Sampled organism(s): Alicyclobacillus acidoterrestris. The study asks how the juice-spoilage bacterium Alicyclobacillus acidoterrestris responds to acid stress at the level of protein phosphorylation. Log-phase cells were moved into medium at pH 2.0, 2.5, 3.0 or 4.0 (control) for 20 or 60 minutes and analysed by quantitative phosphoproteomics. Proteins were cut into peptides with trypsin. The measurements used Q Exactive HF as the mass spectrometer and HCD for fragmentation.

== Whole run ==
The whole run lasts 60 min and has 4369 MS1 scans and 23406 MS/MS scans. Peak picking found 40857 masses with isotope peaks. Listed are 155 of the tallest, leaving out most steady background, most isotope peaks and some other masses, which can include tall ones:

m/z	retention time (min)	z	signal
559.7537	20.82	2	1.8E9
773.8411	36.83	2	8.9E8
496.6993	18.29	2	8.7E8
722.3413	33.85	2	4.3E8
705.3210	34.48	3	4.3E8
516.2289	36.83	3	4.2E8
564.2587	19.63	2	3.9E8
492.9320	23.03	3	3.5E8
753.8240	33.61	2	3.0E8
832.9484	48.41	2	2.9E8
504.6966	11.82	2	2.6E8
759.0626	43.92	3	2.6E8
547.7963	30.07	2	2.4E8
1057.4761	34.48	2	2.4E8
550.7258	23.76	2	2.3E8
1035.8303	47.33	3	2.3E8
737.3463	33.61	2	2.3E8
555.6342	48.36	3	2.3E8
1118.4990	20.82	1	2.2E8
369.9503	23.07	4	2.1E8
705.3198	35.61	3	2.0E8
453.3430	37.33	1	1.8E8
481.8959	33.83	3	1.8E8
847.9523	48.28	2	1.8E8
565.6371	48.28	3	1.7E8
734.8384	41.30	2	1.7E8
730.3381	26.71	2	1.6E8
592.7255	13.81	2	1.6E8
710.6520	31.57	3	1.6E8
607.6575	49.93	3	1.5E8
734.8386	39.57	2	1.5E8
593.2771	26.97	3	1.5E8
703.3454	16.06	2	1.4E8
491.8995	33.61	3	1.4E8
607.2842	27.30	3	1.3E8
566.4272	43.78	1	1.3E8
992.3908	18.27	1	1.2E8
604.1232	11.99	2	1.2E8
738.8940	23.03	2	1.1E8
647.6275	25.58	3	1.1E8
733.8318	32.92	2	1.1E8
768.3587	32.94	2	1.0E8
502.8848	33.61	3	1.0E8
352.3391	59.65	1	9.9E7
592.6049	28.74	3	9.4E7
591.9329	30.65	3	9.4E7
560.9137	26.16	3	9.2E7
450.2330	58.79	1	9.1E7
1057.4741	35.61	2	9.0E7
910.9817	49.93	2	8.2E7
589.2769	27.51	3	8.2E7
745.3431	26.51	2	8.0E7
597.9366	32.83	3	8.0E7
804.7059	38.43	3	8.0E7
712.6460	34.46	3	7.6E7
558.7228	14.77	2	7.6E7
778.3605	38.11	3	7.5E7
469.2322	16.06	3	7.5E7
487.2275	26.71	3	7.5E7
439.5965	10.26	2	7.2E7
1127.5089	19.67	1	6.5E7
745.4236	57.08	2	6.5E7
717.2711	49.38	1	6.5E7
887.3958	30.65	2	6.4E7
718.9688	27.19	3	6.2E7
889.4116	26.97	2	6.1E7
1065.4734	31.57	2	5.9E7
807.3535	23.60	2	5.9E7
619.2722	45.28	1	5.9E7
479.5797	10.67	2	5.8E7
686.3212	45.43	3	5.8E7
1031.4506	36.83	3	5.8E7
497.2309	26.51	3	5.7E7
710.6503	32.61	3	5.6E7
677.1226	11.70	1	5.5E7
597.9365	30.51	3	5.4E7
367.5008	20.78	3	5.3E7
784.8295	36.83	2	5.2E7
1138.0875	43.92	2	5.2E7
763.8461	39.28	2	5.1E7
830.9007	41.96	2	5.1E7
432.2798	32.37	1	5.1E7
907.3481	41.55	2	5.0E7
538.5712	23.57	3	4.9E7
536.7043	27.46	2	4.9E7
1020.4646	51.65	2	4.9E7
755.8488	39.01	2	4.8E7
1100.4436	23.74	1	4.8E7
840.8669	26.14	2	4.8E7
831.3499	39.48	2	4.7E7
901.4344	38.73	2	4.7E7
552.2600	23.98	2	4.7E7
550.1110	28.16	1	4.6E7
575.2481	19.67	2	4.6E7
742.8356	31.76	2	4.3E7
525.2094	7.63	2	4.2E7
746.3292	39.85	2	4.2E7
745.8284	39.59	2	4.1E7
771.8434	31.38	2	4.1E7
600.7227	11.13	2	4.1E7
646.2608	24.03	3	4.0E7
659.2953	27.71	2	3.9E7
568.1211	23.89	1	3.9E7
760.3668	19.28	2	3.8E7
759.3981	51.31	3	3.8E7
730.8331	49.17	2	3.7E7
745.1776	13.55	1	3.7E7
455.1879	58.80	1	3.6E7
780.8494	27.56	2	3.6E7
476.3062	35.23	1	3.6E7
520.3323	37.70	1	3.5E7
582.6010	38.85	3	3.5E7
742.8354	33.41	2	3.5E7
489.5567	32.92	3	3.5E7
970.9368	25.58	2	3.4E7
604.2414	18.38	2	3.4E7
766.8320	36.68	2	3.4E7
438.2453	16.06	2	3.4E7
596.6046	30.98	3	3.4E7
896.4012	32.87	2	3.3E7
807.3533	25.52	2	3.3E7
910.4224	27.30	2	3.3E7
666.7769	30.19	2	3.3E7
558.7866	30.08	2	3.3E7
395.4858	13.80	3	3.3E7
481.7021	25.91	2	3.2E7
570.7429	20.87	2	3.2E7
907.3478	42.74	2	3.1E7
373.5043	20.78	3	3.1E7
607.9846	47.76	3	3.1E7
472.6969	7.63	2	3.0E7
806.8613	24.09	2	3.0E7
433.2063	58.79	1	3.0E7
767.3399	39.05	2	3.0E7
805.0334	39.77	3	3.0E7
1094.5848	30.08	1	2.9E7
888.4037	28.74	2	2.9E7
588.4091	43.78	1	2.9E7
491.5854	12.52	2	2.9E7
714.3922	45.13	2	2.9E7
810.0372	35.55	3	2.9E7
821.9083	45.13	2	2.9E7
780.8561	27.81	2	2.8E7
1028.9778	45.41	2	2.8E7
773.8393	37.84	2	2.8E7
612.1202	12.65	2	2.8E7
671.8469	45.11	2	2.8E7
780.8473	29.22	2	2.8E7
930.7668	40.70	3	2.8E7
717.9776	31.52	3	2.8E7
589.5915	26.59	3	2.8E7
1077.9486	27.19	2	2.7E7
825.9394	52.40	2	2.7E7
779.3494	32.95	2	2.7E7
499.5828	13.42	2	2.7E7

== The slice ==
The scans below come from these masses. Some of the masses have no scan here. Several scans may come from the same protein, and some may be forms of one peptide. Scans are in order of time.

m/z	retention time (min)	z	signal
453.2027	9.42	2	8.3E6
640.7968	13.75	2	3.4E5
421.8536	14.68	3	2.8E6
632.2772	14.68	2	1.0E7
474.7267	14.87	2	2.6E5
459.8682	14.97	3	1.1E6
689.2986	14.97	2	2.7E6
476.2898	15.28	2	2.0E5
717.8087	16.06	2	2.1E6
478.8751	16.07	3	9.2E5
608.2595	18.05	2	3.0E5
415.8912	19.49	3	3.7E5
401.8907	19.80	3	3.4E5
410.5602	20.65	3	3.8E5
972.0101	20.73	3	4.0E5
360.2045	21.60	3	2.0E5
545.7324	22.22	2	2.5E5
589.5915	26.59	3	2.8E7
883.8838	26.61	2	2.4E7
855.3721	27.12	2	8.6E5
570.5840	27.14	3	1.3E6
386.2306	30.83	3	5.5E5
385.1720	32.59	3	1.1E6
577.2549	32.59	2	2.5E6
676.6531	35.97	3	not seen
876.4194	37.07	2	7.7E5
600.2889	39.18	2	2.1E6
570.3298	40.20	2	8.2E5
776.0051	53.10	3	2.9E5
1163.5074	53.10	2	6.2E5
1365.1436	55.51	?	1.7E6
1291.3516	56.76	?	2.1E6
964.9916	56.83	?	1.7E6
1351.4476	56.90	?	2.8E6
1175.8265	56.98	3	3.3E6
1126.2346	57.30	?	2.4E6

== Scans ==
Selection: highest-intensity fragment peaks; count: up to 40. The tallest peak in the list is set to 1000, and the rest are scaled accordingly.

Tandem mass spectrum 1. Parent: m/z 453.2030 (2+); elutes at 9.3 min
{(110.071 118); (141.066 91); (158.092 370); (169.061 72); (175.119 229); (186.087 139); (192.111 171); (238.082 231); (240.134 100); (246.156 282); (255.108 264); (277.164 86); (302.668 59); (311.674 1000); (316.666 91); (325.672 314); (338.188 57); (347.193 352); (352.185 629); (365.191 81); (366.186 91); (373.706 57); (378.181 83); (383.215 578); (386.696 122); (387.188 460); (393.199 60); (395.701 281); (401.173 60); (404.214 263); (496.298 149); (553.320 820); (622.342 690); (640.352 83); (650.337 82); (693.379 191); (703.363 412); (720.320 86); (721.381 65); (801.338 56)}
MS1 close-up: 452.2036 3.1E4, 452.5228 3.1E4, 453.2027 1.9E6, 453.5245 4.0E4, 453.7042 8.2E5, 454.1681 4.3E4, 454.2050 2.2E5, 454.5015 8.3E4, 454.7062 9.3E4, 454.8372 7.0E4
Ions assigned: 175.119 is y1 +R; 246.156 is y2 +A; 383.215 is y3 +H; 496.298 is y4 +L; 553.320 is y5 +G; 277.164 is y5^2; 720.320 is y6 +S(+79.97); 186.087 is b2 +NA; 366.186 is y3-17; 622.342 is y6-98; 311.674 is y6-98^2; 693.379 is y7-98; 347.193 is y7-98^2; 169.061 is b2-17; 255.108 is b3-98; 158.092 is a2; 404.214 is prec-98^2; 110.071 is imm(H)
Best hit: NAS(+79.97)GLHAR (confidence 99%)

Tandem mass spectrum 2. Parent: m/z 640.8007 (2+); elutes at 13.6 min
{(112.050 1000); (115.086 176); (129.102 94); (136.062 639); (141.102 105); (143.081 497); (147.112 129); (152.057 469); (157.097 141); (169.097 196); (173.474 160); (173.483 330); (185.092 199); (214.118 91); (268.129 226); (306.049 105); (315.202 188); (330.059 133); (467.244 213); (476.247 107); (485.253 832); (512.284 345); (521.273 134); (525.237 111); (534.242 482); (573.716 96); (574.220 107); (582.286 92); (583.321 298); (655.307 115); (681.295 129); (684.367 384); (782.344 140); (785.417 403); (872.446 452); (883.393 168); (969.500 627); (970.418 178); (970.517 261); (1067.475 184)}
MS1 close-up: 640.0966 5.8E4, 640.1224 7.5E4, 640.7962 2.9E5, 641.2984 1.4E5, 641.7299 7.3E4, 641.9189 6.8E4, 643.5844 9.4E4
Ions assigned: 147.112 is y1 +K; 315.202 is y3 +PA; 681.295 is y7; 782.344 is y8 +T; 883.393 is y9 +T; 970.418 is y10 +S; 1067.475 is y11 +P; 534.242 is y11^2; 143.081 is b2 +AA; 214.118 is b3 +A; 129.102 is y1-18; 512.284 is y6-98; 583.321 is y7-98; 684.367 is y8-98; 785.417 is y9-98; 872.446 is y10-98; 969.500 is y11-98; 485.253 is y11-98^2; 525.237 is y11-18^2; 582.286 is b7-18; 115.086 is a2; 141.102 is int. AP-28; 157.097 is int. PS-28; 169.097 is int. AP; 185.092 is int. PS
Best hit: AAAPSTTAGS(+79.97)APAK (confidence 90%)

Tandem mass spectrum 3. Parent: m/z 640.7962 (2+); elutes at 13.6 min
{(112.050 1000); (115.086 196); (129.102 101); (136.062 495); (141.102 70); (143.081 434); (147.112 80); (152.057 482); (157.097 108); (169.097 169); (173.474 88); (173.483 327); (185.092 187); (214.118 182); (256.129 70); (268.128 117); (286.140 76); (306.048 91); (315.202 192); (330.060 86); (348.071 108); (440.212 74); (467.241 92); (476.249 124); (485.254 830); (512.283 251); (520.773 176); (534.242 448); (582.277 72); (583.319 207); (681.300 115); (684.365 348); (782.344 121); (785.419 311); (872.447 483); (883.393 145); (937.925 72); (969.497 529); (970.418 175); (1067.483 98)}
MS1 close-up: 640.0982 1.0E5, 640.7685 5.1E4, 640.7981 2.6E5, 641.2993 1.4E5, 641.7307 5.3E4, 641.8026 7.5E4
Same precursor as scan 2 and at about the same time. The peaks in common include that scan's y1, y3, y7, y8, y9, y10, y11 and y11^2.
Ions assigned: 147.112 is y1 +K; 315.202 is y3 +PA; 681.300 is y7; 782.344 is y8 +T; 883.393 is y9 +T; 970.418 is y10 +S; 1067.483 is y11 +P; 534.242 is y11^2; 143.081 is b2 +AA; 214.118 is b3 +A; 129.102 is y1-18; 512.283 is y6-98; 583.319 is y7-98; 684.365 is y8-98; 785.419 is y9-98; 872.447 is y10-98; 969.497 is y11-98; 485.254 is y11-98^2; 520.773 is y12-98^2; 115.086 is a2; 141.102 is int. AP-28; 157.097 is int. PS-28; 169.097 is int. AP; 185.092 is int. PS; 256.129 is int. APS; 268.128 is int. PST-18; 286.140 is int. PST
Best hit: AAAPSTTAGS(+79.97)APAK (confidence 99%)

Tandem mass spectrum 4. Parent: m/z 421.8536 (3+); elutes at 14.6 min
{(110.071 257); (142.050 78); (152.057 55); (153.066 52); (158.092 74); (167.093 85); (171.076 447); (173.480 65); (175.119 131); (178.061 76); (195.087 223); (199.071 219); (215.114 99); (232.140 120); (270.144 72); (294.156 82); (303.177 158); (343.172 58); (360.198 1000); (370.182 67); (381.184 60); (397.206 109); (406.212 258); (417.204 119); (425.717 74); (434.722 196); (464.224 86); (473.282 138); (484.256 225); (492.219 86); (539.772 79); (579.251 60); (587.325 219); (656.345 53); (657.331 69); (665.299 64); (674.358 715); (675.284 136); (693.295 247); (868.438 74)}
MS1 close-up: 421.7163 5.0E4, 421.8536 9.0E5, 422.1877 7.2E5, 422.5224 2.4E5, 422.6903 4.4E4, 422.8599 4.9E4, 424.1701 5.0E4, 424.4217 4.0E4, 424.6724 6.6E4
Ions assigned: 175.119 is y1 +R; 232.140 is y2 +G; 303.177 is y3 +A; 360.198 is y4 +G; 473.282 is y5 +I; 587.325 is y6 +N; 674.358 is y7 +S; 406.212 is y8^2 +H; 868.438 is y9 +G; 434.722 is y9^2; 484.256 is y10^2 +V; 158.092 is y1-17; 215.114 is y2-17; 343.172 is y4-17; 656.345 is y7-18; 657.331 is y7-17; 397.206 is y8-18^2; 425.717 is y9-18^2; 539.772 is y11-18^2; 199.071 is b2-98; 492.219 is b5-98; 579.251 is b6-98; 693.295 is b7-98; 167.093 is int. GH-28; 195.087 is int. GH; 294.156 is int. VGH; 110.071 is imm(H)
Best hit: S(+79.97)EVGHSNIGAGR (confidence 99%)

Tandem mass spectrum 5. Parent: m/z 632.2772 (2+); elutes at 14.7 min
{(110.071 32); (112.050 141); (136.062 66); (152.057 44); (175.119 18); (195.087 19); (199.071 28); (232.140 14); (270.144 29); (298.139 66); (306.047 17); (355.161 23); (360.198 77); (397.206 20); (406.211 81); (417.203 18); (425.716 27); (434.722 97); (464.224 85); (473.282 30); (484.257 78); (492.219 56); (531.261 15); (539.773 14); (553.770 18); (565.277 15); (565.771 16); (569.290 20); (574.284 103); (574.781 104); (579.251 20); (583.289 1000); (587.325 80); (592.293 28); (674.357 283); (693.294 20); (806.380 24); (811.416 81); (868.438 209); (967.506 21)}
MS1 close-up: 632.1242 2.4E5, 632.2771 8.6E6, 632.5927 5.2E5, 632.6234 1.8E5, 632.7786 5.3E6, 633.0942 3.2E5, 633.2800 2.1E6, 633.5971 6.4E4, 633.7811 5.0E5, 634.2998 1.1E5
Same neutral mass as scan 4, at another charge and at about the same time. The peaks in common include that scan's y4, y5, y6, y7, y8^2, y9, y9^2 and y10^2.
Ions assigned: 175.119 is y1 +R; 232.140 is y2 +G; 360.198 is y4 +GA; 473.282 is y5 +I; 587.325 is y6 +N; 674.357 is y7 +S; 811.416 is y8 +H; 406.211 is y8^2; 868.438 is y9 +G; 434.722 is y9^2; 967.506 is y10 +V; 484.257 is y10^2; 397.206 is y8-18^2; 425.716 is y9-18^2; 539.773 is y11-18^2; 199.071 is b2-98; 298.139 is b3-98; 355.161 is b4-98; 492.219 is b5-98; 579.251 is b6-98; 693.294 is b7-98; 806.380 is b8-98; 583.289 is prec-98^2; 195.087 is int. GH; 110.071 is imm(H)
Best hit: S(+79.97)EVGHSNIGAGR (confidence 99%)

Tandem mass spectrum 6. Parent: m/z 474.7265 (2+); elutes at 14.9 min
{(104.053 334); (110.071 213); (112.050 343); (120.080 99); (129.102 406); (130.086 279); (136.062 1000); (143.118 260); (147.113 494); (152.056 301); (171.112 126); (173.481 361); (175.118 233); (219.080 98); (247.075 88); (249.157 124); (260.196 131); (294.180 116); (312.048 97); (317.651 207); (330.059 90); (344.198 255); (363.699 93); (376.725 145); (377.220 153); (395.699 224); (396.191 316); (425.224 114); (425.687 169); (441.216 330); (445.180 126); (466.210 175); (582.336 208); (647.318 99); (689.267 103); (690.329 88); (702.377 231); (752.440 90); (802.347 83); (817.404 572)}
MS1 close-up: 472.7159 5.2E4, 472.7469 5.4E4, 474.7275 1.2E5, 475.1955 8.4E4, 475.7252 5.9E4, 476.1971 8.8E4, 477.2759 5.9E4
Ions assigned: 147.113 is y1 +K; 260.196 is y2 +L; 702.377 is y6; 817.404 is y7 +D; 247.075 is b2 +MD; 802.347 is b7; 129.102 is y1-18; 130.086 is y1-17; 219.080 is a2; 466.210 is prec-17^2; 104.053 is imm(M)
Best hit: MDNQEALK (confidence 95%)

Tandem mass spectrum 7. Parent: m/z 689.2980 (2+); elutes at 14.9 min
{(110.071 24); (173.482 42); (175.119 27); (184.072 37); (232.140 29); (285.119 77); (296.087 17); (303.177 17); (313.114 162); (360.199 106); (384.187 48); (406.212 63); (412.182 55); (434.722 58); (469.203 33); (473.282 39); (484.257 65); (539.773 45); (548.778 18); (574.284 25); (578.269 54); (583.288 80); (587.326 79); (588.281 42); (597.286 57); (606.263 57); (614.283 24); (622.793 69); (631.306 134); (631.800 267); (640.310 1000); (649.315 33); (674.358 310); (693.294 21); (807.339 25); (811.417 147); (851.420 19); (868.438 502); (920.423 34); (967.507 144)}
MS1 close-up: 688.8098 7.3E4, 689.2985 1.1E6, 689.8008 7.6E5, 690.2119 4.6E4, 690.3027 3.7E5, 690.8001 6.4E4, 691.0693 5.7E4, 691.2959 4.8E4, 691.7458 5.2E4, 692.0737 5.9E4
Compared with scan 5, this peptide measures about 114.04 Da heavier. The peaks in common include that scan's y6, y7, y8, y8^2, y9, y9^2, y10 and y10^2.
Ions assigned: 175.119 is y1 +R; 232.140 is y2 +G; 303.177 is y3 +A; 360.199 is y4 +G; 473.282 is y5 +I; 587.326 is y6 +N; 674.358 is y7 +S; 811.417 is y8 +H; 406.212 is y8^2; 868.438 is y9 +G; 434.722 is y9^2; 967.507 is y10 +V; 484.257 is y10^2; 548.778 is y11^2 +E; 539.773 is y11-18^2; 583.288 is y12-98^2; 184.072 is b2-98; 313.114 is b3-98; 412.182 is b4-98; 469.203 is b5-98; 606.263 is b6-98; 693.294 is b7-98; 807.339 is b8-98; 920.423 is b9-98; 640.310 is prec-98^2; 110.071 is imm(H)
Best hit: NS(+79.97)EVGHSNIGAGR (confidence 99%)

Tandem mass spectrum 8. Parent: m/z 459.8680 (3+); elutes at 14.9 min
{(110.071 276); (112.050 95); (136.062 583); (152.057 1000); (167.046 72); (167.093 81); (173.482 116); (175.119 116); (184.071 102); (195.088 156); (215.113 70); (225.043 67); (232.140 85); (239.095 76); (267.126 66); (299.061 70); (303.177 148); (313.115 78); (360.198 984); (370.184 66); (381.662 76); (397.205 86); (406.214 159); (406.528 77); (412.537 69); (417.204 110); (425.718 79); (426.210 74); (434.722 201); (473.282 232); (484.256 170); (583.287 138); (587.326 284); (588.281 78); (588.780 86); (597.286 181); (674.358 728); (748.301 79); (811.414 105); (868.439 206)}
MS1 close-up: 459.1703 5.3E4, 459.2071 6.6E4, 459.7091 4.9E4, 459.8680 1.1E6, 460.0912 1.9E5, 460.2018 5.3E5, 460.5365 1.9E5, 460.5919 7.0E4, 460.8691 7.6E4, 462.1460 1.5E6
Same neutral mass as scan 7, at another charge and at about the same time. Recurring here: scan 7's y5, y6, y7, y8, y8^2, y9, y9^2 and y10^2.
Ions assigned: 175.119 is y1 +R; 232.140 is y2 +G; 303.177 is y3 +A; 360.198 is y4 +G; 473.282 is y5 +I; 587.326 is y6 +N; 674.358 is y7 +S; 811.414 is y8 +H; 406.214 is y8^2; 868.439 is y9 +G; 434.722 is y9^2; 484.256 is y10^2 +V; 215.113 is y2-17; 397.205 is y8-18^2; 425.718 is y9-18^2; 426.210 is y9-17^2; 583.287 is y12-98^2; 184.071 is b2-98; 313.115 is b3-98; 167.093 is int. GH-28; 195.088 is int. GH; 110.071 is imm(H)
Best hit: NS(+79.97)EVGHSNIGAGR (confidence 99%)

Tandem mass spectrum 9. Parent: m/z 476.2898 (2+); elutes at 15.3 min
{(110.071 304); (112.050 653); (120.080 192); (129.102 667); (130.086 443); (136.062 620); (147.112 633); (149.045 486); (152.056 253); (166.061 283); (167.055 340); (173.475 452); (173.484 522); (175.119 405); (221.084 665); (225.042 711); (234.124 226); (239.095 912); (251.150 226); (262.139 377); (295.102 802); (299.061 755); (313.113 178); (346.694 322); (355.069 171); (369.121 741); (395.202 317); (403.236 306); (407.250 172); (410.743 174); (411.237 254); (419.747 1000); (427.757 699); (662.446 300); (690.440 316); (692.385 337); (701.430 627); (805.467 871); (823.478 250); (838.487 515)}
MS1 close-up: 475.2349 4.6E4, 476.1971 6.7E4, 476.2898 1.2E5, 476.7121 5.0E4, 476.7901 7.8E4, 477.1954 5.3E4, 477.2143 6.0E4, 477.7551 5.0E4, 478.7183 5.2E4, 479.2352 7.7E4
Ions assigned: 147.112 is y1 +K; 262.139 is y2 +D; 701.430 is y6; 838.487 is y7 +H; 419.747 is y7^2; 251.150 is b2 +IH; 407.250 is b3 +R; 690.440 is b6 +LGL; 805.467 is b7 +D; 403.236 is b7^2; 129.102 is y1-18; 130.086 is y1-17; 410.743 is y7-18^2; 411.237 is y7-17^2; 662.446 is a6; 110.071 is imm(H)
Best hit: IHRLGLDK (confidence 98%)

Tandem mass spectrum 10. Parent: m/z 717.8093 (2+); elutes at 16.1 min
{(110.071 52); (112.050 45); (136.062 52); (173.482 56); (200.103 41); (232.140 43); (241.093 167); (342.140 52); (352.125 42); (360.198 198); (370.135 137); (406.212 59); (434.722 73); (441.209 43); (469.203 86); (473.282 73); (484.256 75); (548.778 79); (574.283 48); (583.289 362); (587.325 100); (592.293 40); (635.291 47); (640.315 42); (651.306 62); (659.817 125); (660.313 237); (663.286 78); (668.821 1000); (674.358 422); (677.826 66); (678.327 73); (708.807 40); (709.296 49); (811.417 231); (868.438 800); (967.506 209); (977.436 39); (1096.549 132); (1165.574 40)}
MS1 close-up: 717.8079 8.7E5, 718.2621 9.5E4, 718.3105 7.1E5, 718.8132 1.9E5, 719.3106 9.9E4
Relative to scan 8, this peptide measures about 57.02 Da heavier. Recurring here: scan 8's y5, y6, y7, y8, y8^2, y9, y9^2 and y10^2.
Ions assigned: 232.140 is y2 +GR; 360.198 is y4 +GA; 473.282 is y5 +I; 587.325 is y6 +N; 674.358 is y7 +S; 811.417 is y8 +H; 406.212 is y8^2; 868.438 is y9 +G; 434.722 is y9^2; 967.506 is y10 +V; 484.256 is y10^2; 1096.549 is y11 +E; 548.778 is y11^2; 1165.574 is y12-98; 583.289 is y12-98^2; 640.315 is y13-98^2; 241.093 is b3-98; 370.135 is b4-98; 469.203 is b5-98; 663.286 is b7-98; 977.436 is b10-98; 668.821 is prec-98^2; 708.807 is prec-18^2; 709.296 is prec-17^2; 110.071 is imm(H)
Best hit: GNS(+79.97)EVGHSNIGAGR (confidence 99%)

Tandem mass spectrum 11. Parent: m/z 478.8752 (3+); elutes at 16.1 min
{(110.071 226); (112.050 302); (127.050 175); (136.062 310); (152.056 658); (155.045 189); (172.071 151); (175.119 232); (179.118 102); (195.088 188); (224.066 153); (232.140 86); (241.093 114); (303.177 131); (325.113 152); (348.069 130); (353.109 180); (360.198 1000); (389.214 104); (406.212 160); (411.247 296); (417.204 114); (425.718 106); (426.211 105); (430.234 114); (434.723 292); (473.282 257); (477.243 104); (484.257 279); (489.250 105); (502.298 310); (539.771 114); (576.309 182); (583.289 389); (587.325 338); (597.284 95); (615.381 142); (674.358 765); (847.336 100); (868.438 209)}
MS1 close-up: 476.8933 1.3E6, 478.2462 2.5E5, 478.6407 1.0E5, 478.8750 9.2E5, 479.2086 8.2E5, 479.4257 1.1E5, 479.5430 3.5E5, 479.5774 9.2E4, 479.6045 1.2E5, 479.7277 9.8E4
Same neutral mass as scan 10, in a different charge state and at about the same time. The peaks in common include scan 10's y4, y5, y6, y7, y8^2, y9, y9^2 and y10^2.
Ions assigned: 175.119 is y1 +R; 232.140 is y2 +G; 303.177 is y3 +A; 360.198 is y4 +G; 473.282 is y5 +I; 587.325 is y6 +N; 674.358 is y7 +S; 406.212 is y8^2 +H; 868.438 is y9 +G; 434.723 is y9^2; 484.257 is y10^2 +V; 172.071 is b2 +GN; 425.718 is y9-18^2; 426.211 is y9-17^2; 539.771 is y11-18^2; 583.289 is y12-98^2; 155.045 is b2-17; 241.093 is b3-98; 195.088 is int. GH; 110.071 is imm(H)
Best hit: GNS(+79.97)EVGHSNIGAGR (confidence 99%)

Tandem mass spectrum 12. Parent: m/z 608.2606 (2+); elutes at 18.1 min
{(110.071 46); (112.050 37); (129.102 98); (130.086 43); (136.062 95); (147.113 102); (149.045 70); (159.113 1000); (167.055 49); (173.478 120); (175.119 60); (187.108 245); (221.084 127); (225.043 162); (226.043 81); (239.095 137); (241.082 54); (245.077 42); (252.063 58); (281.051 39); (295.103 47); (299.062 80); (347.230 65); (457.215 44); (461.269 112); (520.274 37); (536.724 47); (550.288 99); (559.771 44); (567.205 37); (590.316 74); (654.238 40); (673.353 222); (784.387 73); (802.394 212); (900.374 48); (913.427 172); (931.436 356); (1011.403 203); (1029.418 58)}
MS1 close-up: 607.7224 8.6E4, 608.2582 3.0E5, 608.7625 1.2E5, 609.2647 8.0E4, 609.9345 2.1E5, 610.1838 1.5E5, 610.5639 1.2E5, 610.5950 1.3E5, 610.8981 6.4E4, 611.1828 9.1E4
Ions assigned: 147.113 is y1 +K; 347.230 is y3 +SI; 461.269 is y4 +N; 590.316 is y5 +E; 900.374 is y7 +ET(+79.97); 1029.418 is y8 +E; 187.108 is b2 +SV; 129.102 is y1-18; 130.086 is y1-17; 673.353 is y6-98; 802.394 is y7-98; 931.436 is y8-98; 1011.403 is y8-18; 159.113 is a2
Best hit: SVEET(+79.97)ENSIK (confidence 99%)

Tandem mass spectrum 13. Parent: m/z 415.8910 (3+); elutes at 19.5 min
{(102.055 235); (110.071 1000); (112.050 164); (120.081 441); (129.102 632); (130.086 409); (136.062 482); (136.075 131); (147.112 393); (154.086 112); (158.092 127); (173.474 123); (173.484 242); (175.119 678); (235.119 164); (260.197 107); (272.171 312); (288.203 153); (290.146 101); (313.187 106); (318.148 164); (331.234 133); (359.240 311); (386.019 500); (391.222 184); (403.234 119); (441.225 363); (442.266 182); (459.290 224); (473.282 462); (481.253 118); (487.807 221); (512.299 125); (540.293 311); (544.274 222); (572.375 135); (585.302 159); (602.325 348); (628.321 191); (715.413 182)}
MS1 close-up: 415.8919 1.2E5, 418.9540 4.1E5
Ions assigned: 175.119 is y1 +R; 288.203 is y2 +I; 359.240 is y3 +A; 473.282 is y4 +N; 602.325 is y5 +E; 544.274 is b6; 158.092 is y1-17; 585.302 is y5-17; 102.055 is imm(E)
Best hit: AKAGSEVENAIR via the M+1 peak (confidence 99%)

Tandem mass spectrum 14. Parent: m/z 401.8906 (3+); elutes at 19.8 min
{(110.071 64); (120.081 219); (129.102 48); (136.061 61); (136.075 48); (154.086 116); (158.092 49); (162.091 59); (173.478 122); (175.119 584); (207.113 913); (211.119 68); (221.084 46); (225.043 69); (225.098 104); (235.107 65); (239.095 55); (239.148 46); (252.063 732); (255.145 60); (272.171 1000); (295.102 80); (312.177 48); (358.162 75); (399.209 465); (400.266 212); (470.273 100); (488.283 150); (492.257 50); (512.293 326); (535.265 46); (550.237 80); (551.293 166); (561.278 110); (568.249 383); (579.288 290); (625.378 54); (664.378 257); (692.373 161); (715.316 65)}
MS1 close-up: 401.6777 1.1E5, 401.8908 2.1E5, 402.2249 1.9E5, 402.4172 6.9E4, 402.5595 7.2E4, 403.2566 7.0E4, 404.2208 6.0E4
Ions assigned: 175.119 is y1 +R; 312.177 is y2 +H; 399.209 is y3 +S; 512.293 is y4 +I; 625.378 is y5 +I; 492.257 is b4; 579.288 is b5 +S; 692.373 is b6 +I; 158.092 is y1-17; 211.119 is b2-17; 561.278 is b5-18; 551.293 is a5; 664.378 is a6; 110.071 is imm(H); 136.075 is imm(Y)
Best hit: ARYTSIISHR (confidence 99%)

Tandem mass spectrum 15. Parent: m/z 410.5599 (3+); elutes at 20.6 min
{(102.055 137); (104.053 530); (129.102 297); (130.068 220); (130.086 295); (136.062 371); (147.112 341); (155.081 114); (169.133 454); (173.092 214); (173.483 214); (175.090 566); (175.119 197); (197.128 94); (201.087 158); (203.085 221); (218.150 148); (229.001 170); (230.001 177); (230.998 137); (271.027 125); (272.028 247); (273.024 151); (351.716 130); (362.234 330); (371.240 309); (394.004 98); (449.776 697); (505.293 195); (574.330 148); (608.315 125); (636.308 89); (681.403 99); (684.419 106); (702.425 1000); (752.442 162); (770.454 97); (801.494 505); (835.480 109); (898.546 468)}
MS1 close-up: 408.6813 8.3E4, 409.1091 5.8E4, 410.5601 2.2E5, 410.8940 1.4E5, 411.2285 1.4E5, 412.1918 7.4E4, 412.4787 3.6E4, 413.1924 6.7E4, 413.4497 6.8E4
Ions assigned: 147.112 is y1 +K; 218.150 is y2 +A; 702.425 is y7; 351.716 is y7^2; 801.494 is y8 +V; 898.546 is y9 +P; 449.776 is y9^2; 203.085 is b2 +MA; 129.102 is y1-18; 130.086 is y1-17; 684.419 is y7-18; 505.293 is y10-18^2; 175.090 is a2; 169.133 is int. PV-28; 173.092 is int. AE-28; 197.128 is int. PV; 201.087 is int. AE; 102.055 is imm(E); 104.053 is imm(M)
Best hit: MAEPVGSRALAK (confidence 99%)

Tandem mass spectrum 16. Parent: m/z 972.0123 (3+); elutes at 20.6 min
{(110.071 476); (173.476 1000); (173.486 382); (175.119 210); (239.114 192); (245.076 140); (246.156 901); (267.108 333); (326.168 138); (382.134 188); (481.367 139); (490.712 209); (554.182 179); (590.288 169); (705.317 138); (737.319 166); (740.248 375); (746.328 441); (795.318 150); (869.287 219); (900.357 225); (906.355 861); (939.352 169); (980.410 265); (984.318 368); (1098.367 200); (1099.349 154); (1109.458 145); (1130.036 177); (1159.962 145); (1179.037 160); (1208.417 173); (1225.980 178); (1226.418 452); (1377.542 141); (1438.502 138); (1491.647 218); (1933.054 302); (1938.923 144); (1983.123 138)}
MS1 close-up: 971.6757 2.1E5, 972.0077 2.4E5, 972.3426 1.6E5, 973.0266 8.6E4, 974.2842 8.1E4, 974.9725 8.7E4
Ions assigned: 175.119 is y1 +R; 246.156 is y2 +A; 590.288 is y5 +QTD; 705.317 is y6 +D; 267.108 is b2 +HE; 382.134 is b3 +D; 554.182 is b5 +GD; 740.248 is b7 +AD; 869.287 is b8 +E; 984.318 is b9 +D; 1098.367 is b10 +N; 1226.418 is b11 +Q; 1438.502 is b13 +PD; 1377.542 is y12-98; 795.318 is y14-98^2; 1208.417 is b11-18; 239.114 is a2; 245.076 is int. ED; 110.071 is imm(H)
Best hit: HEDGDADEDNQPDGLES(+79.97)S(+79.97)HDQTDAR via the M+1 peak (confidence 99%)

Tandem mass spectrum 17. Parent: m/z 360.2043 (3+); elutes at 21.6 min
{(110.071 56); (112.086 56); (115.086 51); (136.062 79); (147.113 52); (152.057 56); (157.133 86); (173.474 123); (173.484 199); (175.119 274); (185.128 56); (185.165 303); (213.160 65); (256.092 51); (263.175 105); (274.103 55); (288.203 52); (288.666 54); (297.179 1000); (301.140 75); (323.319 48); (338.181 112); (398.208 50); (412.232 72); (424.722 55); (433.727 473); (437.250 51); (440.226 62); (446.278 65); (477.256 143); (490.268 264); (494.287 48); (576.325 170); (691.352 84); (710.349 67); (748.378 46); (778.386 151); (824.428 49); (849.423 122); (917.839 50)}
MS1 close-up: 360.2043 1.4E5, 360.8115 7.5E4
Ions assigned: 175.119 is y1 +R; 338.181 is y2 +Y; 494.287 is y3 +R; 297.179 is y4^2 +V; 398.208 is y6^2 +SD; 433.727 is y7^2 +A; 490.268 is y8^2 +L; 213.160 is b2 +VL; 477.256 is y3-17; 576.325 is y4-17; 288.666 is y4-17^2; 691.352 is y5-17; 778.386 is y6-17; 849.423 is y7-17; 424.722 is y7-18^2; 185.165 is a2; 157.133 is int. LA-28; 185.128 is int. LA; 256.092 is int. ASD-18; 274.103 is int. ASD; 112.086 is imm(R-17)
Best hit: VLASDVRYR (confidence 99%)

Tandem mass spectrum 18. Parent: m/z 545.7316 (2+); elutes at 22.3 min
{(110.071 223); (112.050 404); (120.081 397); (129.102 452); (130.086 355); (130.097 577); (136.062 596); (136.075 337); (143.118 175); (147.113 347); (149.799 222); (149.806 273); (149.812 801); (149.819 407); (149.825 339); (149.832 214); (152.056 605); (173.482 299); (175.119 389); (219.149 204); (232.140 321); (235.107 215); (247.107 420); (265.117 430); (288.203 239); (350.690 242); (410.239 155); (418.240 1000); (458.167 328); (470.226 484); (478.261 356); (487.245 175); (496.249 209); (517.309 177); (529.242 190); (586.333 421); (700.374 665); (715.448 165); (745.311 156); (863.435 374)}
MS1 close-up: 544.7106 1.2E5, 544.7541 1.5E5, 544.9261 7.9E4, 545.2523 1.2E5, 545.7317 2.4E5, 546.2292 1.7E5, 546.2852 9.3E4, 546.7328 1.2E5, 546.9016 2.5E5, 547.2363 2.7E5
Ions assigned: 175.119 is y1 +R; 232.140 is y2 +G; 418.240 is y4 +SV; 517.309 is y5 +V; 586.333 is y6-98; 700.374 is y7-98; 350.690 is y7-98^2; 863.435 is y8-98; 265.117 is a2; 136.075 is imm(Y)
Best hit: EYNS(+79.97)VSVGR (confidence 70%)

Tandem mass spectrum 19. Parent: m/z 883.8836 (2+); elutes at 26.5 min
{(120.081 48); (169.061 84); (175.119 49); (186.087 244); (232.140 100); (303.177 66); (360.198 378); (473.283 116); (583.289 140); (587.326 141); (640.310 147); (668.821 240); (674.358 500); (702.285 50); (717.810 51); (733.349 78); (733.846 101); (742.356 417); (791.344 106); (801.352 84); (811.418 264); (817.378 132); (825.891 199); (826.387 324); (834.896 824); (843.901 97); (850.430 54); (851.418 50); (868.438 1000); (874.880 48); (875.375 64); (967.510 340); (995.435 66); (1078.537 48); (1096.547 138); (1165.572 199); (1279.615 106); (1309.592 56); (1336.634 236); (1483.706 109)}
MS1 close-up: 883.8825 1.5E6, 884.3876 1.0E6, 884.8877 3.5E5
Relative to scan 10, this peptide measures about 332.15 Da heavier. Shared peaks include that scan's y4, y5, y6, y7, y8, y9, y10 and y11.
Ions assigned: 175.119 is y1 +R; 232.140 is y2 +G; 303.177 is y3 +A; 360.198 is y4 +G; 473.283 is y5 +I; 587.326 is y6 +N; 674.358 is y7 +S; 811.418 is y8 +H; 868.438 is y9 +G; 967.510 is y10 +V; 1096.547 is y11 +E; 717.810 is y14^2 +GNS(+79.97); 791.344 is y15^2 +F; 186.087 is b2 +GQ; 850.430 is y9-18; 851.418 is y9-17; 1078.537 is y11-18; 1165.572 is y12-98; 583.289 is y12-98^2; 1279.615 is y13-98; 640.310 is y13-98^2; 1336.634 is y14-98; 668.821 is y14-98^2; 1483.706 is y15-98; 742.356 is y15-98^2; 169.061 is b2-17; 702.285 is b7-98; 801.352 is b8-98; 995.435 is b10-98; 1309.592 is b13-98; 834.896 is prec-98^2; 874.880 is prec-18^2; 875.375 is prec-17^2; 120.081 is imm(F)
Best hit: GQFGNS(+79.97)EVGHSNIGAGR (confidence 99%)

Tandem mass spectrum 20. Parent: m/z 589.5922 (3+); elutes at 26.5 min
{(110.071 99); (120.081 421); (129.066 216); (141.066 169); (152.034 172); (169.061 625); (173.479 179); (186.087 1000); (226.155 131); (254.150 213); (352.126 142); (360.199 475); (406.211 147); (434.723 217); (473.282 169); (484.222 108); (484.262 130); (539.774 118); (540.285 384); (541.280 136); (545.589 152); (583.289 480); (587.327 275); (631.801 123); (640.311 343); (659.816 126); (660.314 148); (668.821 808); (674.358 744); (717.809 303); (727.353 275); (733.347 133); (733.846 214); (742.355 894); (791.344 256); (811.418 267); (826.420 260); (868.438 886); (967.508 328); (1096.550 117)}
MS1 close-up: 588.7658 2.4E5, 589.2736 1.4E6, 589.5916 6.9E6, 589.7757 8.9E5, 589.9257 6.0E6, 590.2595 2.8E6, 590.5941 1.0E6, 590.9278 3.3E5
The same neutral mass as scan 19, in a different charge state and at about the same time. The peaks in common include scan 19's y6, y7, y8, y9, y10, y11, y14^2 and y15^2.
Ions assigned: 360.199 is y4; 473.282 is y5 +I; 587.327 is y6 +N; 674.358 is y7 +S; 811.418 is y8 +H; 406.211 is y8^2; 868.438 is y9 +G; 434.723 is y9^2; 967.508 is y10 +V; 484.262 is y10^2; 1096.550 is y11 +E; 717.809 is y14^2 +GNS(+79.97); 791.344 is y15^2 +F; 186.087 is b2 +GQ; 539.774 is y11-18^2; 583.289 is y12-98^2; 640.311 is y13-98^2; 668.821 is y14-98^2; 742.355 is y15-98^2; 169.061 is b2-17; 129.066 is int. GA; 110.071 is imm(H); 120.081 is imm(F)
Best hit: GQFGNS(+79.97)EVGHSNIGAGR (confidence 99%)

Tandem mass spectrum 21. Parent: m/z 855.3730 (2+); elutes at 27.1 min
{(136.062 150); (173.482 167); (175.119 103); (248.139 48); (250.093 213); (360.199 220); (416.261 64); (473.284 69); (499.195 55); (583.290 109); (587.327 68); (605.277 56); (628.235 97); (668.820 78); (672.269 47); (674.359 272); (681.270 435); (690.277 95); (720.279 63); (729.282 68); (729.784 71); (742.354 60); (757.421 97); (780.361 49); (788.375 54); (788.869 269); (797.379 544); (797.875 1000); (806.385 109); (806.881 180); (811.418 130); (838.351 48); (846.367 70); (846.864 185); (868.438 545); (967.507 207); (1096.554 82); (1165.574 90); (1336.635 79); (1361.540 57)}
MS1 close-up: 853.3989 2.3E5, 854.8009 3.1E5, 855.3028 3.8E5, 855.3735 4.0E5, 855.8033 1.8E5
Against scan 19, this peptide measures about 57.02 Da lighter. The peaks in common include that scan's y4, y5, y6, y7, y8, y9, y10 and y11.
Ions assigned: 175.119 is y1 +R; 360.199 is y4 +GAG; 473.284 is y5 +I; 587.327 is y6 +N; 674.359 is y7 +S; 811.418 is y8 +H; 868.438 is y9 +G; 967.507 is y10 +V; 1096.554 is y11 +E; 1165.574 is y12-98; 583.290 is y12-98^2; 1336.635 is y14-98; 668.820 is y14-98^2; 742.354 is y15-98^2; 248.139 is a2; 806.385 is prec-98^2; 846.367 is prec-18^2; 846.864 is prec-17^2; 806.881 is prec-98^2 13C
Best hit: QFGNS(+79.97)EVGHSNIGAGR (confidence 99%)

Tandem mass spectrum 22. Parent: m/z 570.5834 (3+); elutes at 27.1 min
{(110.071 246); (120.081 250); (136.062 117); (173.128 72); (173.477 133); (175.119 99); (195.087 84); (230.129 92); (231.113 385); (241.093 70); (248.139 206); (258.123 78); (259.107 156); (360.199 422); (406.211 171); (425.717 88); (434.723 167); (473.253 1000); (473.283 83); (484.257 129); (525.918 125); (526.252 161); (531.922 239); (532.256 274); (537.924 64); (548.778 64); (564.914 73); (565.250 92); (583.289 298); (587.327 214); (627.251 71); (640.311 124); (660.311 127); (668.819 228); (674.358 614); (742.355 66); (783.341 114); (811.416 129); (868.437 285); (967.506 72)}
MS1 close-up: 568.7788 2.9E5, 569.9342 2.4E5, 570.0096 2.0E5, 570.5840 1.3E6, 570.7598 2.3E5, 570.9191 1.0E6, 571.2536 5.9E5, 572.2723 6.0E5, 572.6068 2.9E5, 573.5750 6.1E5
Same neutral mass as scan 21, at another charge and at about the same time. Shared peaks include that scan's y1, y4, y5, y6, y7, y8, y9 and y10.
Ions assigned: 175.119 is y1 +R; 360.199 is y4 +GAG; 473.283 is y5 +I; 587.327 is y6 +N; 674.358 is y7 +S; 811.416 is y8 +H; 406.211 is y8^2; 868.437 is y9 +G; 434.723 is y9^2; 967.506 is y10 +V; 484.257 is y10^2; 548.778 is y11^2 +E; 425.717 is y9-18^2; 583.289 is y12-98^2; 640.311 is y13-98^2; 668.819 is y14-98^2; 742.355 is y15-98^2; 258.123 is b2-18; 259.107 is b2-17; 248.139 is a2; 537.924 is prec-98^3; 564.914 is prec-17^3; 195.087 is int. GH; 110.071 is imm(H); 120.081 is imm(F); 565.250 is prec-17^3 13C
Best hit: QFGNS(+79.97)EVGHSNIGAGR (confidence 99%)

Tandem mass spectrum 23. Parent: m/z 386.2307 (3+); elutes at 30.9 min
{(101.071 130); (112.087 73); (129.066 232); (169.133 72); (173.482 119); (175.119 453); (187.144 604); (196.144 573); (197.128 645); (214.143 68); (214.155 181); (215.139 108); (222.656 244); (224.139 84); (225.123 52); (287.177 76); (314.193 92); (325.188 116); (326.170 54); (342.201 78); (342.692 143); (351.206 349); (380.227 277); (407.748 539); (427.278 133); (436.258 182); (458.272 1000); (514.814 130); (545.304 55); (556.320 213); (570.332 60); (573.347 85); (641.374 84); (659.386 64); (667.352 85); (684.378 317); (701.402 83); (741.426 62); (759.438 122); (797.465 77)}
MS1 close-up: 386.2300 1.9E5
Ions assigned: 175.119 is y1 +R; 222.656 is y3^2 +LR; 573.347 is y4 +E; 287.177 is y4^2; 701.402 is y5 +Q; 351.206 is y5^2; 407.748 is y6^2 +L; 458.272 is y7^2 +T; 514.814 is y8^2 +I; 314.193 is y2-17; 427.278 is y3-17; 214.143 is y3-17^2; 556.320 is y4-17; 684.378 is y5-17; 342.201 is y5-18^2; 342.692 is y5-17^2; 797.465 is y6-17; 224.139 is b2-18; 225.123 is b2-17; 325.188 is b3-18; 326.170 is b3-17; 101.071 is a1; 214.155 is a2; 380.227 is prec-18^3; 187.144 is int. IT-28; 197.128 is int. IT-18; 215.139 is int. IT; 112.087 is imm(R-17)
Best hit: QITLQELRR (confidence 99%)

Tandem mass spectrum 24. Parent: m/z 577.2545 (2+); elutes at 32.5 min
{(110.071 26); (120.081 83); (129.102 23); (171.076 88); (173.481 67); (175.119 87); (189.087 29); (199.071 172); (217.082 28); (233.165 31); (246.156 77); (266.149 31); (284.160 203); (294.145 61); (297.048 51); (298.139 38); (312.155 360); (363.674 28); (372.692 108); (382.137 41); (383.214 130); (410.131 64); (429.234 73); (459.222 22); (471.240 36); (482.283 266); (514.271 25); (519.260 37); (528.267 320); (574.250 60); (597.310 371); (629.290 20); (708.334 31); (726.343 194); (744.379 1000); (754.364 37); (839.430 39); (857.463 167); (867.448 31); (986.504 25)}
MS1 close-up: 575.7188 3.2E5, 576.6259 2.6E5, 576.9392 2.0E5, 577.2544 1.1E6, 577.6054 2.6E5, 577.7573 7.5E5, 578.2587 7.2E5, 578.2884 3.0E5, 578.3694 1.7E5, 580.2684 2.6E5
Ions assigned: 175.119 is y1 +R; 246.156 is y2 +A; 383.214 is y3 +H; 482.283 is y4 +V; 597.310 is y5 +D; 744.379 is y6 +F; 372.692 is y6^2; 857.463 is y7 +I; 429.234 is y7^2; 986.504 is y8 +E; 297.048 is b2 +S(+79.97)E; 410.131 is b3 +I; 199.071 is b2-98; 312.155 is b3-98; 459.222 is b4-98; 574.250 is b5-98; 382.137 is a3; 528.267 is prec-98^2; 110.071 is imm(H); 120.081 is imm(F)
Best hit: S(+79.97)EIFDVHAR (confidence 99%)

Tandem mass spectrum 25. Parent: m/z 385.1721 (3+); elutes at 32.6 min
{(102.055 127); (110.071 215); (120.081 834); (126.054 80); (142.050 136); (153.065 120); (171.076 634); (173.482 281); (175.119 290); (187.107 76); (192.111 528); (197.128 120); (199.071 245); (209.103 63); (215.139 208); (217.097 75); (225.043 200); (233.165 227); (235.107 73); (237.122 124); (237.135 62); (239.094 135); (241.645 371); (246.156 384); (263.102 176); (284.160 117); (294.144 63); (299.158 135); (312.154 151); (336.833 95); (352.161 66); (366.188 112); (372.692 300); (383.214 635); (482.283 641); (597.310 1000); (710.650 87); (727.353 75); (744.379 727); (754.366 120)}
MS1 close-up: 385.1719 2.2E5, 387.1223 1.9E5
The same neutral mass as scan 24, at another charge and at about the same time. The peaks in common include scan 24's y1, y2, y3, y4, y5, y6 and y6^2.
Ions assigned: 175.119 is y1 +R; 246.156 is y2 +A; 383.214 is y3 +H; 192.111 is y3^2; 482.283 is y4 +V; 241.645 is y4^2; 597.310 is y5 +D; 299.158 is y5^2; 744.379 is y6 +F; 372.692 is y6^2; 366.188 is y3-17; 727.353 is y6-17; 199.071 is b2-98; 312.154 is b3-98; 209.103 is int. HA; 235.107 is int. FD-28; 237.135 is int. VH; 263.102 is int. FD; 352.161 is int. DVH; 102.055 is imm(E); 110.071 is imm(H); 120.081 is imm(F)
Best hit: S(+79.97)EIFDVHAR (confidence 99%)

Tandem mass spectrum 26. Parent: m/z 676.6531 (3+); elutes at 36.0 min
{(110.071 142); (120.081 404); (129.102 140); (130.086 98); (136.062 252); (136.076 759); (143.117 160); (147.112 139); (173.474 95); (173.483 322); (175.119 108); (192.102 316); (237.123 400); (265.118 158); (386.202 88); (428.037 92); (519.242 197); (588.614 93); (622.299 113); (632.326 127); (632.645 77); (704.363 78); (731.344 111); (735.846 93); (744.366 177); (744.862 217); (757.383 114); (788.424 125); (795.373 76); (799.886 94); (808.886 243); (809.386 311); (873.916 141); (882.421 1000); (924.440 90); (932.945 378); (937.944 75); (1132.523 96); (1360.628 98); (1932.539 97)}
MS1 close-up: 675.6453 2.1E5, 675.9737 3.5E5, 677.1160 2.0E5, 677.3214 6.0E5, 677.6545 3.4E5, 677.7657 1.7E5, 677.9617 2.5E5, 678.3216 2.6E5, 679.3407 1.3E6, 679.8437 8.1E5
Ions assigned: 147.112 is y1 +K; 519.242 is y4 +DQE; 632.326 is y5 +L; 744.366 is y12^2; 808.886 is y13^2 +E; 882.421 is y14^2 +F; 588.614 is y14^3; 932.945 is y15^2 +T; 622.299 is y15^3; 265.118 is b2 +YT; 129.102 is y1-18; 130.086 is y1-17; 386.202 is y3-18; 735.846 is y12-17^2; 799.886 is y13-18^2; 873.916 is y14-17^2; 237.123 is a2; 110.071 is imm(H); 120.081 is imm(F); 136.076 is imm(Y); 744.862 is y12^2 13C; 809.386 is y13^2 13C
Best hit: YTFETSRWTSHLDQEK (confidence 90%)

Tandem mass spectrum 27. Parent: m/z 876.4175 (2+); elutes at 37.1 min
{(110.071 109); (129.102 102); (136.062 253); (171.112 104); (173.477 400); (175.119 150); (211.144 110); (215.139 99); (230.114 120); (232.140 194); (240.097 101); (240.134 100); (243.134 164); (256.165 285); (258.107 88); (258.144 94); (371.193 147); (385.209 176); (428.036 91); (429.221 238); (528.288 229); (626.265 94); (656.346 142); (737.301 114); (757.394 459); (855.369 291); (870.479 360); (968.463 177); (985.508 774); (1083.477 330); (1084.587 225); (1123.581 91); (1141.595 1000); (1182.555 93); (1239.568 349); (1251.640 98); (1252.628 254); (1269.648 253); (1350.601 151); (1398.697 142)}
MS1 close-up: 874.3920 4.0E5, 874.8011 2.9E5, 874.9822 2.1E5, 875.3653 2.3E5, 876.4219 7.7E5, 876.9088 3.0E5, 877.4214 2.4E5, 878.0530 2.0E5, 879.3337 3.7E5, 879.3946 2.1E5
Ions assigned: 175.119 is y1 +R; 232.140 is y2 +G; 626.265 is y5 +VQS(+79.97); 855.369 is y7 +TQ; 968.463 is y8 +L; 1083.477 is y9 +D; 1182.555 is y10 +V; 1239.568 is y11 +G; 256.165 is b3 +AAL; 385.209 is b4 +E; 429.221 is y4-98; 528.288 is y5-98; 656.346 is y6-98; 737.301 is y6-17; 757.394 is y7-98; 870.479 is y8-98; 985.508 is y9-98; 1141.595 is y11-98; 1269.648 is y12-98; 1350.601 is y12-17; 1398.697 is y13-98; 215.139 is int. LT; 230.114 is int. TQ; 240.097 is int. EQ-18; 243.134 is int. LE; 258.107 is int. EQ; 371.193 is int. LEQ
Best hit: AALEQGVDLTQVQS(+79.97)GR (confidence 99%)

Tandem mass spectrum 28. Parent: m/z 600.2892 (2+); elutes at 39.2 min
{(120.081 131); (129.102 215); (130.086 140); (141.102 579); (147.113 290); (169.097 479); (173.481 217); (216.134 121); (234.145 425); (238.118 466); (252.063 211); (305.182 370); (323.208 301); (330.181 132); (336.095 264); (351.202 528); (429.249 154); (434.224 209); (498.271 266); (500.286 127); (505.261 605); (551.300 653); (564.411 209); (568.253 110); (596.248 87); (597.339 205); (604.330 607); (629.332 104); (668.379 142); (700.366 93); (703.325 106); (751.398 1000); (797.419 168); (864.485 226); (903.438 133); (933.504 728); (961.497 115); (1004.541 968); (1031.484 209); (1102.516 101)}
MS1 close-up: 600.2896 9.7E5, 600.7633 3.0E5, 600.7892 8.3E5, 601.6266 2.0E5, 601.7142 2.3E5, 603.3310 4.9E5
Ions assigned: 147.113 is y1 +K; 234.145 is y2 +S; 305.182 is y3 +A; 434.224 is y4 +E; 505.261 is y5 +A; 604.330 is y6 +V; 751.398 is y7 +F; 864.485 is y8 +L; 1031.484 is y9 +S(+79.97); 1102.516 is y10 +A; 169.097 is b2 +PA; 336.095 is b3 +S(+79.97); 596.248 is b5 +LF; 129.102 is y1-18; 130.086 is y1-17; 216.134 is y2-18; 933.504 is y9-98; 1004.541 is y10-98; 238.118 is b3-98; 351.202 is b4-98; 498.271 is b5-98; 597.339 is b6-98; 668.379 is b7-98; 797.419 is b8-98; 141.102 is a2; 568.253 is a5; 551.300 is prec-98^2; 120.081 is imm(F)
Best hit: PAS(+79.97)LFVAEASK (confidence 99%)

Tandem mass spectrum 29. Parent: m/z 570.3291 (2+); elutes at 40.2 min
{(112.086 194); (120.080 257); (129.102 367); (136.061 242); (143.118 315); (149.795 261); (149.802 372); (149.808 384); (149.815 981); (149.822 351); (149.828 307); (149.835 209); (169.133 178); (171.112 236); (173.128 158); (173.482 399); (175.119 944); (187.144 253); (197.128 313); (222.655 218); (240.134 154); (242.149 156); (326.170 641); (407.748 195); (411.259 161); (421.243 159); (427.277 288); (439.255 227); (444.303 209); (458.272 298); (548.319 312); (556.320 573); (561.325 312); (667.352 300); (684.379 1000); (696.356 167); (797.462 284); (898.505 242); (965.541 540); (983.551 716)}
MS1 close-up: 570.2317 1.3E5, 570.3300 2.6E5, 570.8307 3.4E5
Compared with scan 23, this peptide measures about 17.03 Da lighter. Shared peaks include that scan's y1, y6^2 and y7^2.
Ions assigned: 175.119 is y1 +R; 444.303 is y3 +LR; 407.748 is y6^2 +LQE; 458.272 is y7^2 +T; 326.170 is b3 +(-17.03)-QIT; 439.255 is b4 +L; 696.356 is b6 +QE; 965.541 is b8 +LR; 427.277 is y3-17; 556.320 is y4-17; 684.379 is y5-17; 797.462 is y6-17; 898.505 is y7-17; 421.243 is b4-18; 197.128 is a2; 411.259 is a4; 561.325 is prec-18^2; 242.149 is int. LQ; 112.086 is imm(R-17)
Best hit: (-17.03)-QITLQELRR (confidence 99%)

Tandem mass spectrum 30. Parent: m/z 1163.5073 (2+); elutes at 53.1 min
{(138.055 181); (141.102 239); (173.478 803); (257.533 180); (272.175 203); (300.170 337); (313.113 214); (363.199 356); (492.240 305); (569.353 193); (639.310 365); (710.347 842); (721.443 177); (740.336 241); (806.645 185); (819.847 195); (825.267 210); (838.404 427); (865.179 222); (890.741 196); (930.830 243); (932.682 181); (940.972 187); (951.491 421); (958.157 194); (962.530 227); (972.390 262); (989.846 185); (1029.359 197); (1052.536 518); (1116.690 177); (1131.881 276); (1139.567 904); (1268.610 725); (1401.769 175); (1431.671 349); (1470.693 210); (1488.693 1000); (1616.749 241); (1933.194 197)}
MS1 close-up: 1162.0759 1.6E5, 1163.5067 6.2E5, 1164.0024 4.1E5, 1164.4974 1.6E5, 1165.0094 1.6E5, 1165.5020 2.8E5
Ions assigned: 363.199 is y3 +TSR; 492.240 is y4 +E; 639.310 is y5 +F; 710.347 is y6 +A; 838.404 is y7 +Q; 951.491 is y8 +L; 1052.536 is y9 +T; 1139.567 is y10 +S; 1268.610 is y11 +E; 1431.671 is y12 +Y; 1488.693 is y13 +G; 1616.749 is y14 +Q; 300.170 is b2 +LW; 1470.693 is y13-18; 740.336 is b6-98; 272.175 is a2
Best hit: LWNT(+79.97)DQGYESTLQAFETSR (confidence 99%)

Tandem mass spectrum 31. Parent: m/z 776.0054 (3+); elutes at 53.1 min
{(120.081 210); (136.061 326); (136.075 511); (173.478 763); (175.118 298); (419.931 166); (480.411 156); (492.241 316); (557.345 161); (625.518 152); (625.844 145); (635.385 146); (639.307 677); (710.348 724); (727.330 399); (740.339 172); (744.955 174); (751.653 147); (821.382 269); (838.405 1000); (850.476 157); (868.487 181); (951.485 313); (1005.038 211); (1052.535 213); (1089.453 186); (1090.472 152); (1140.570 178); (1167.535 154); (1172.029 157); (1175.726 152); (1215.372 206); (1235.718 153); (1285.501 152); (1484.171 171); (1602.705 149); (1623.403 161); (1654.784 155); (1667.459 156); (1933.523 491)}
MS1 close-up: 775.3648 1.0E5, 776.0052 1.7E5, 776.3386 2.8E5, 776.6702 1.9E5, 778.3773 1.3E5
The same neutral mass as scan 30, in a different charge state and at about the same time. The peaks in common include scan 30's y4, y5, y6, y7, y8 and y9.
Ions assigned: 175.118 is y1 +R; 492.241 is y4 +ETS; 639.307 is y5 +F; 710.348 is y6 +A; 838.405 is y7 +Q; 951.485 is y8 +L; 1052.535 is y9 +T; 821.382 is y7-17; 740.339 is b6-98; 1089.453 is b9-98; 120.081 is imm(F); 136.075 is imm(Y)
Best hit: LWNT(+79.97)DQGYESTLQAFETSR (confidence 55%); else LWNTDQGY(+79.97)ESTLQAFETSR (confidence 25%); else LWNTDQGYES(+79.97)TLQAFETSR (confidence 20%)
Too few site-determining ions to place the modification firmly.

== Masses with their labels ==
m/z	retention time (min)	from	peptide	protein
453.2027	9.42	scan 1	NAS(+79.97)GLHAR	Phosphocarrier protein HPr (T0DTB2)
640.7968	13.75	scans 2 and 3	AAAPSTTAGS(+79.97)APAK	odhB
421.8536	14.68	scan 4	S(+79.97)EVGHSNIGAGR	gpmI
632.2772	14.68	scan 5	S(+79.97)EVGHSNIGAGR	gpmI
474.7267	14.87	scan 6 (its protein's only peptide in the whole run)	MDNQEALK	msrB (rests on one peptide)
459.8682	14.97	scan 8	NS(+79.97)EVGHSNIGAGR	gpmI
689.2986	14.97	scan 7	NS(+79.97)EVGHSNIGAGR	gpmI
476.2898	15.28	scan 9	IHRLGLDK	HAD family hydrolase (T0CWP6)
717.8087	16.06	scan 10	GNS(+79.97)EVGHSNIGAGR	gpmI
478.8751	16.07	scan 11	GNS(+79.97)EVGHSNIGAGR	gpmI
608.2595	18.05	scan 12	SVEET(+79.97)ENSIK	lpdA
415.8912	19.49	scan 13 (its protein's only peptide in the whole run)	AKAGSEVENAIR via the M+1 peak	Aldo/keto reductase (T0DNC2) (rests on one peptide)
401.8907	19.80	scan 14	ARYTSIISHR	eno
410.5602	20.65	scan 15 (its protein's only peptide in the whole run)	MAEPVGSRALAK	hrcA (rests on one peptide)
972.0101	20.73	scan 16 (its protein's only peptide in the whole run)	HEDGDADEDNQPDGLES(+79.97)S(+79.97)HDQTDAR via the M+1 peak	Uncharacterized protein (T0C7T6) (rests on one peptide)
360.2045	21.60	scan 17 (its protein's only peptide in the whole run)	VLASDVRYR	NAD(P)-dependent alcohol dehydrogenase (T0BYD9) (rests on one peptide)
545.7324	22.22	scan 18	EYNS(+79.97)VSVGR (uncertain)	lpdA, if the peptide is right
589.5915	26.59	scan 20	GQFGNS(+79.97)EVGHSNIGAGR	gpmI
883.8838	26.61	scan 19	GQFGNS(+79.97)EVGHSNIGAGR	gpmI
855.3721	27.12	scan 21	QFGNS(+79.97)EVGHSNIGAGR	gpmI
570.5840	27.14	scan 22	QFGNS(+79.97)EVGHSNIGAGR	gpmI
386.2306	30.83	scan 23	QITLQELRR	HAD family hydrolase (T0CWP6)
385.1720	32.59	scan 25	S(+79.97)EIFDVHAR	eno
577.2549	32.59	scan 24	S(+79.97)EIFDVHAR	eno
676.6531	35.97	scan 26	YTFETSRWTSHLDQEK	HAD family hydrolase (T0CWP6)
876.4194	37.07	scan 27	AALEQGVDLTQVQS(+79.97)GR	odhB
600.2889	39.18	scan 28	PAS(+79.97)LFVAEASK	Phosphocarrier protein HPr (T0DTB2)
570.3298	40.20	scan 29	(-17.03)-QITLQELRR	HAD family hydrolase (T0CWP6)
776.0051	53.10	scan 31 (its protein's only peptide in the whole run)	LWNT(+79.97)DQGYESTLQAFETSR (site uncertain)	Aldo/keto reductase (T0DNC2) (rests on one peptide)
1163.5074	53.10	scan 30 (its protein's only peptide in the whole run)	LWNT(+79.97)DQGYESTLQAFETSR	Aldo/keto reductase (T0DNC2) (rests on one peptide)
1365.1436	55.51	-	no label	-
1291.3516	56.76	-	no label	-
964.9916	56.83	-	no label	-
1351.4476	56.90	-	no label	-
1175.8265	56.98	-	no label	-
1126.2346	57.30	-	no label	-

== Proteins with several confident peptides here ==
- Scans 1 and 28: 2 peptides of Phosphocarrier protein HPr (K1I37_20260, T0DTB2). These scans cover residues 9-27 of its 86 residues.
- Scans 2, 3 and 27: 2 peptides of Dihydrolipoyllysine-residue succinyltransferase component of 2-oxoglutarate dehydrogenase complex (odhB, T0BM53). These scans cover residues 102-115 and 134-149 of its 412 residues.
- Scans 4, 5, 7, 8, 10, 11, 19, 20, 21 and 22: 5 peptides of 2,3-bisphosphoglycerate-independent phosphoglycerate mutase (gpmI, T0D0V9). These scans cover residues 69-85 of its 524 residues.
- Scans 9, 23, 26 and 29: 3 peptides of HAD family hydrolase (K1I37_21270, T0CWP6). These scans cover residues 28-43, 63-71 and 139-146 of its 233 residues.
- Scans 13, 30 and 31: 2 peptides of Aldo/keto reductase (K1I37_11660, T0DNC2). These scans cover residues 27-38 and 80-98 of its 276 residues.
- Scans 14, 24 and 25: 2 peptides of Enolase (eno, T0D603). These scans cover residues 2-10 and 357-366 of its 426 residues.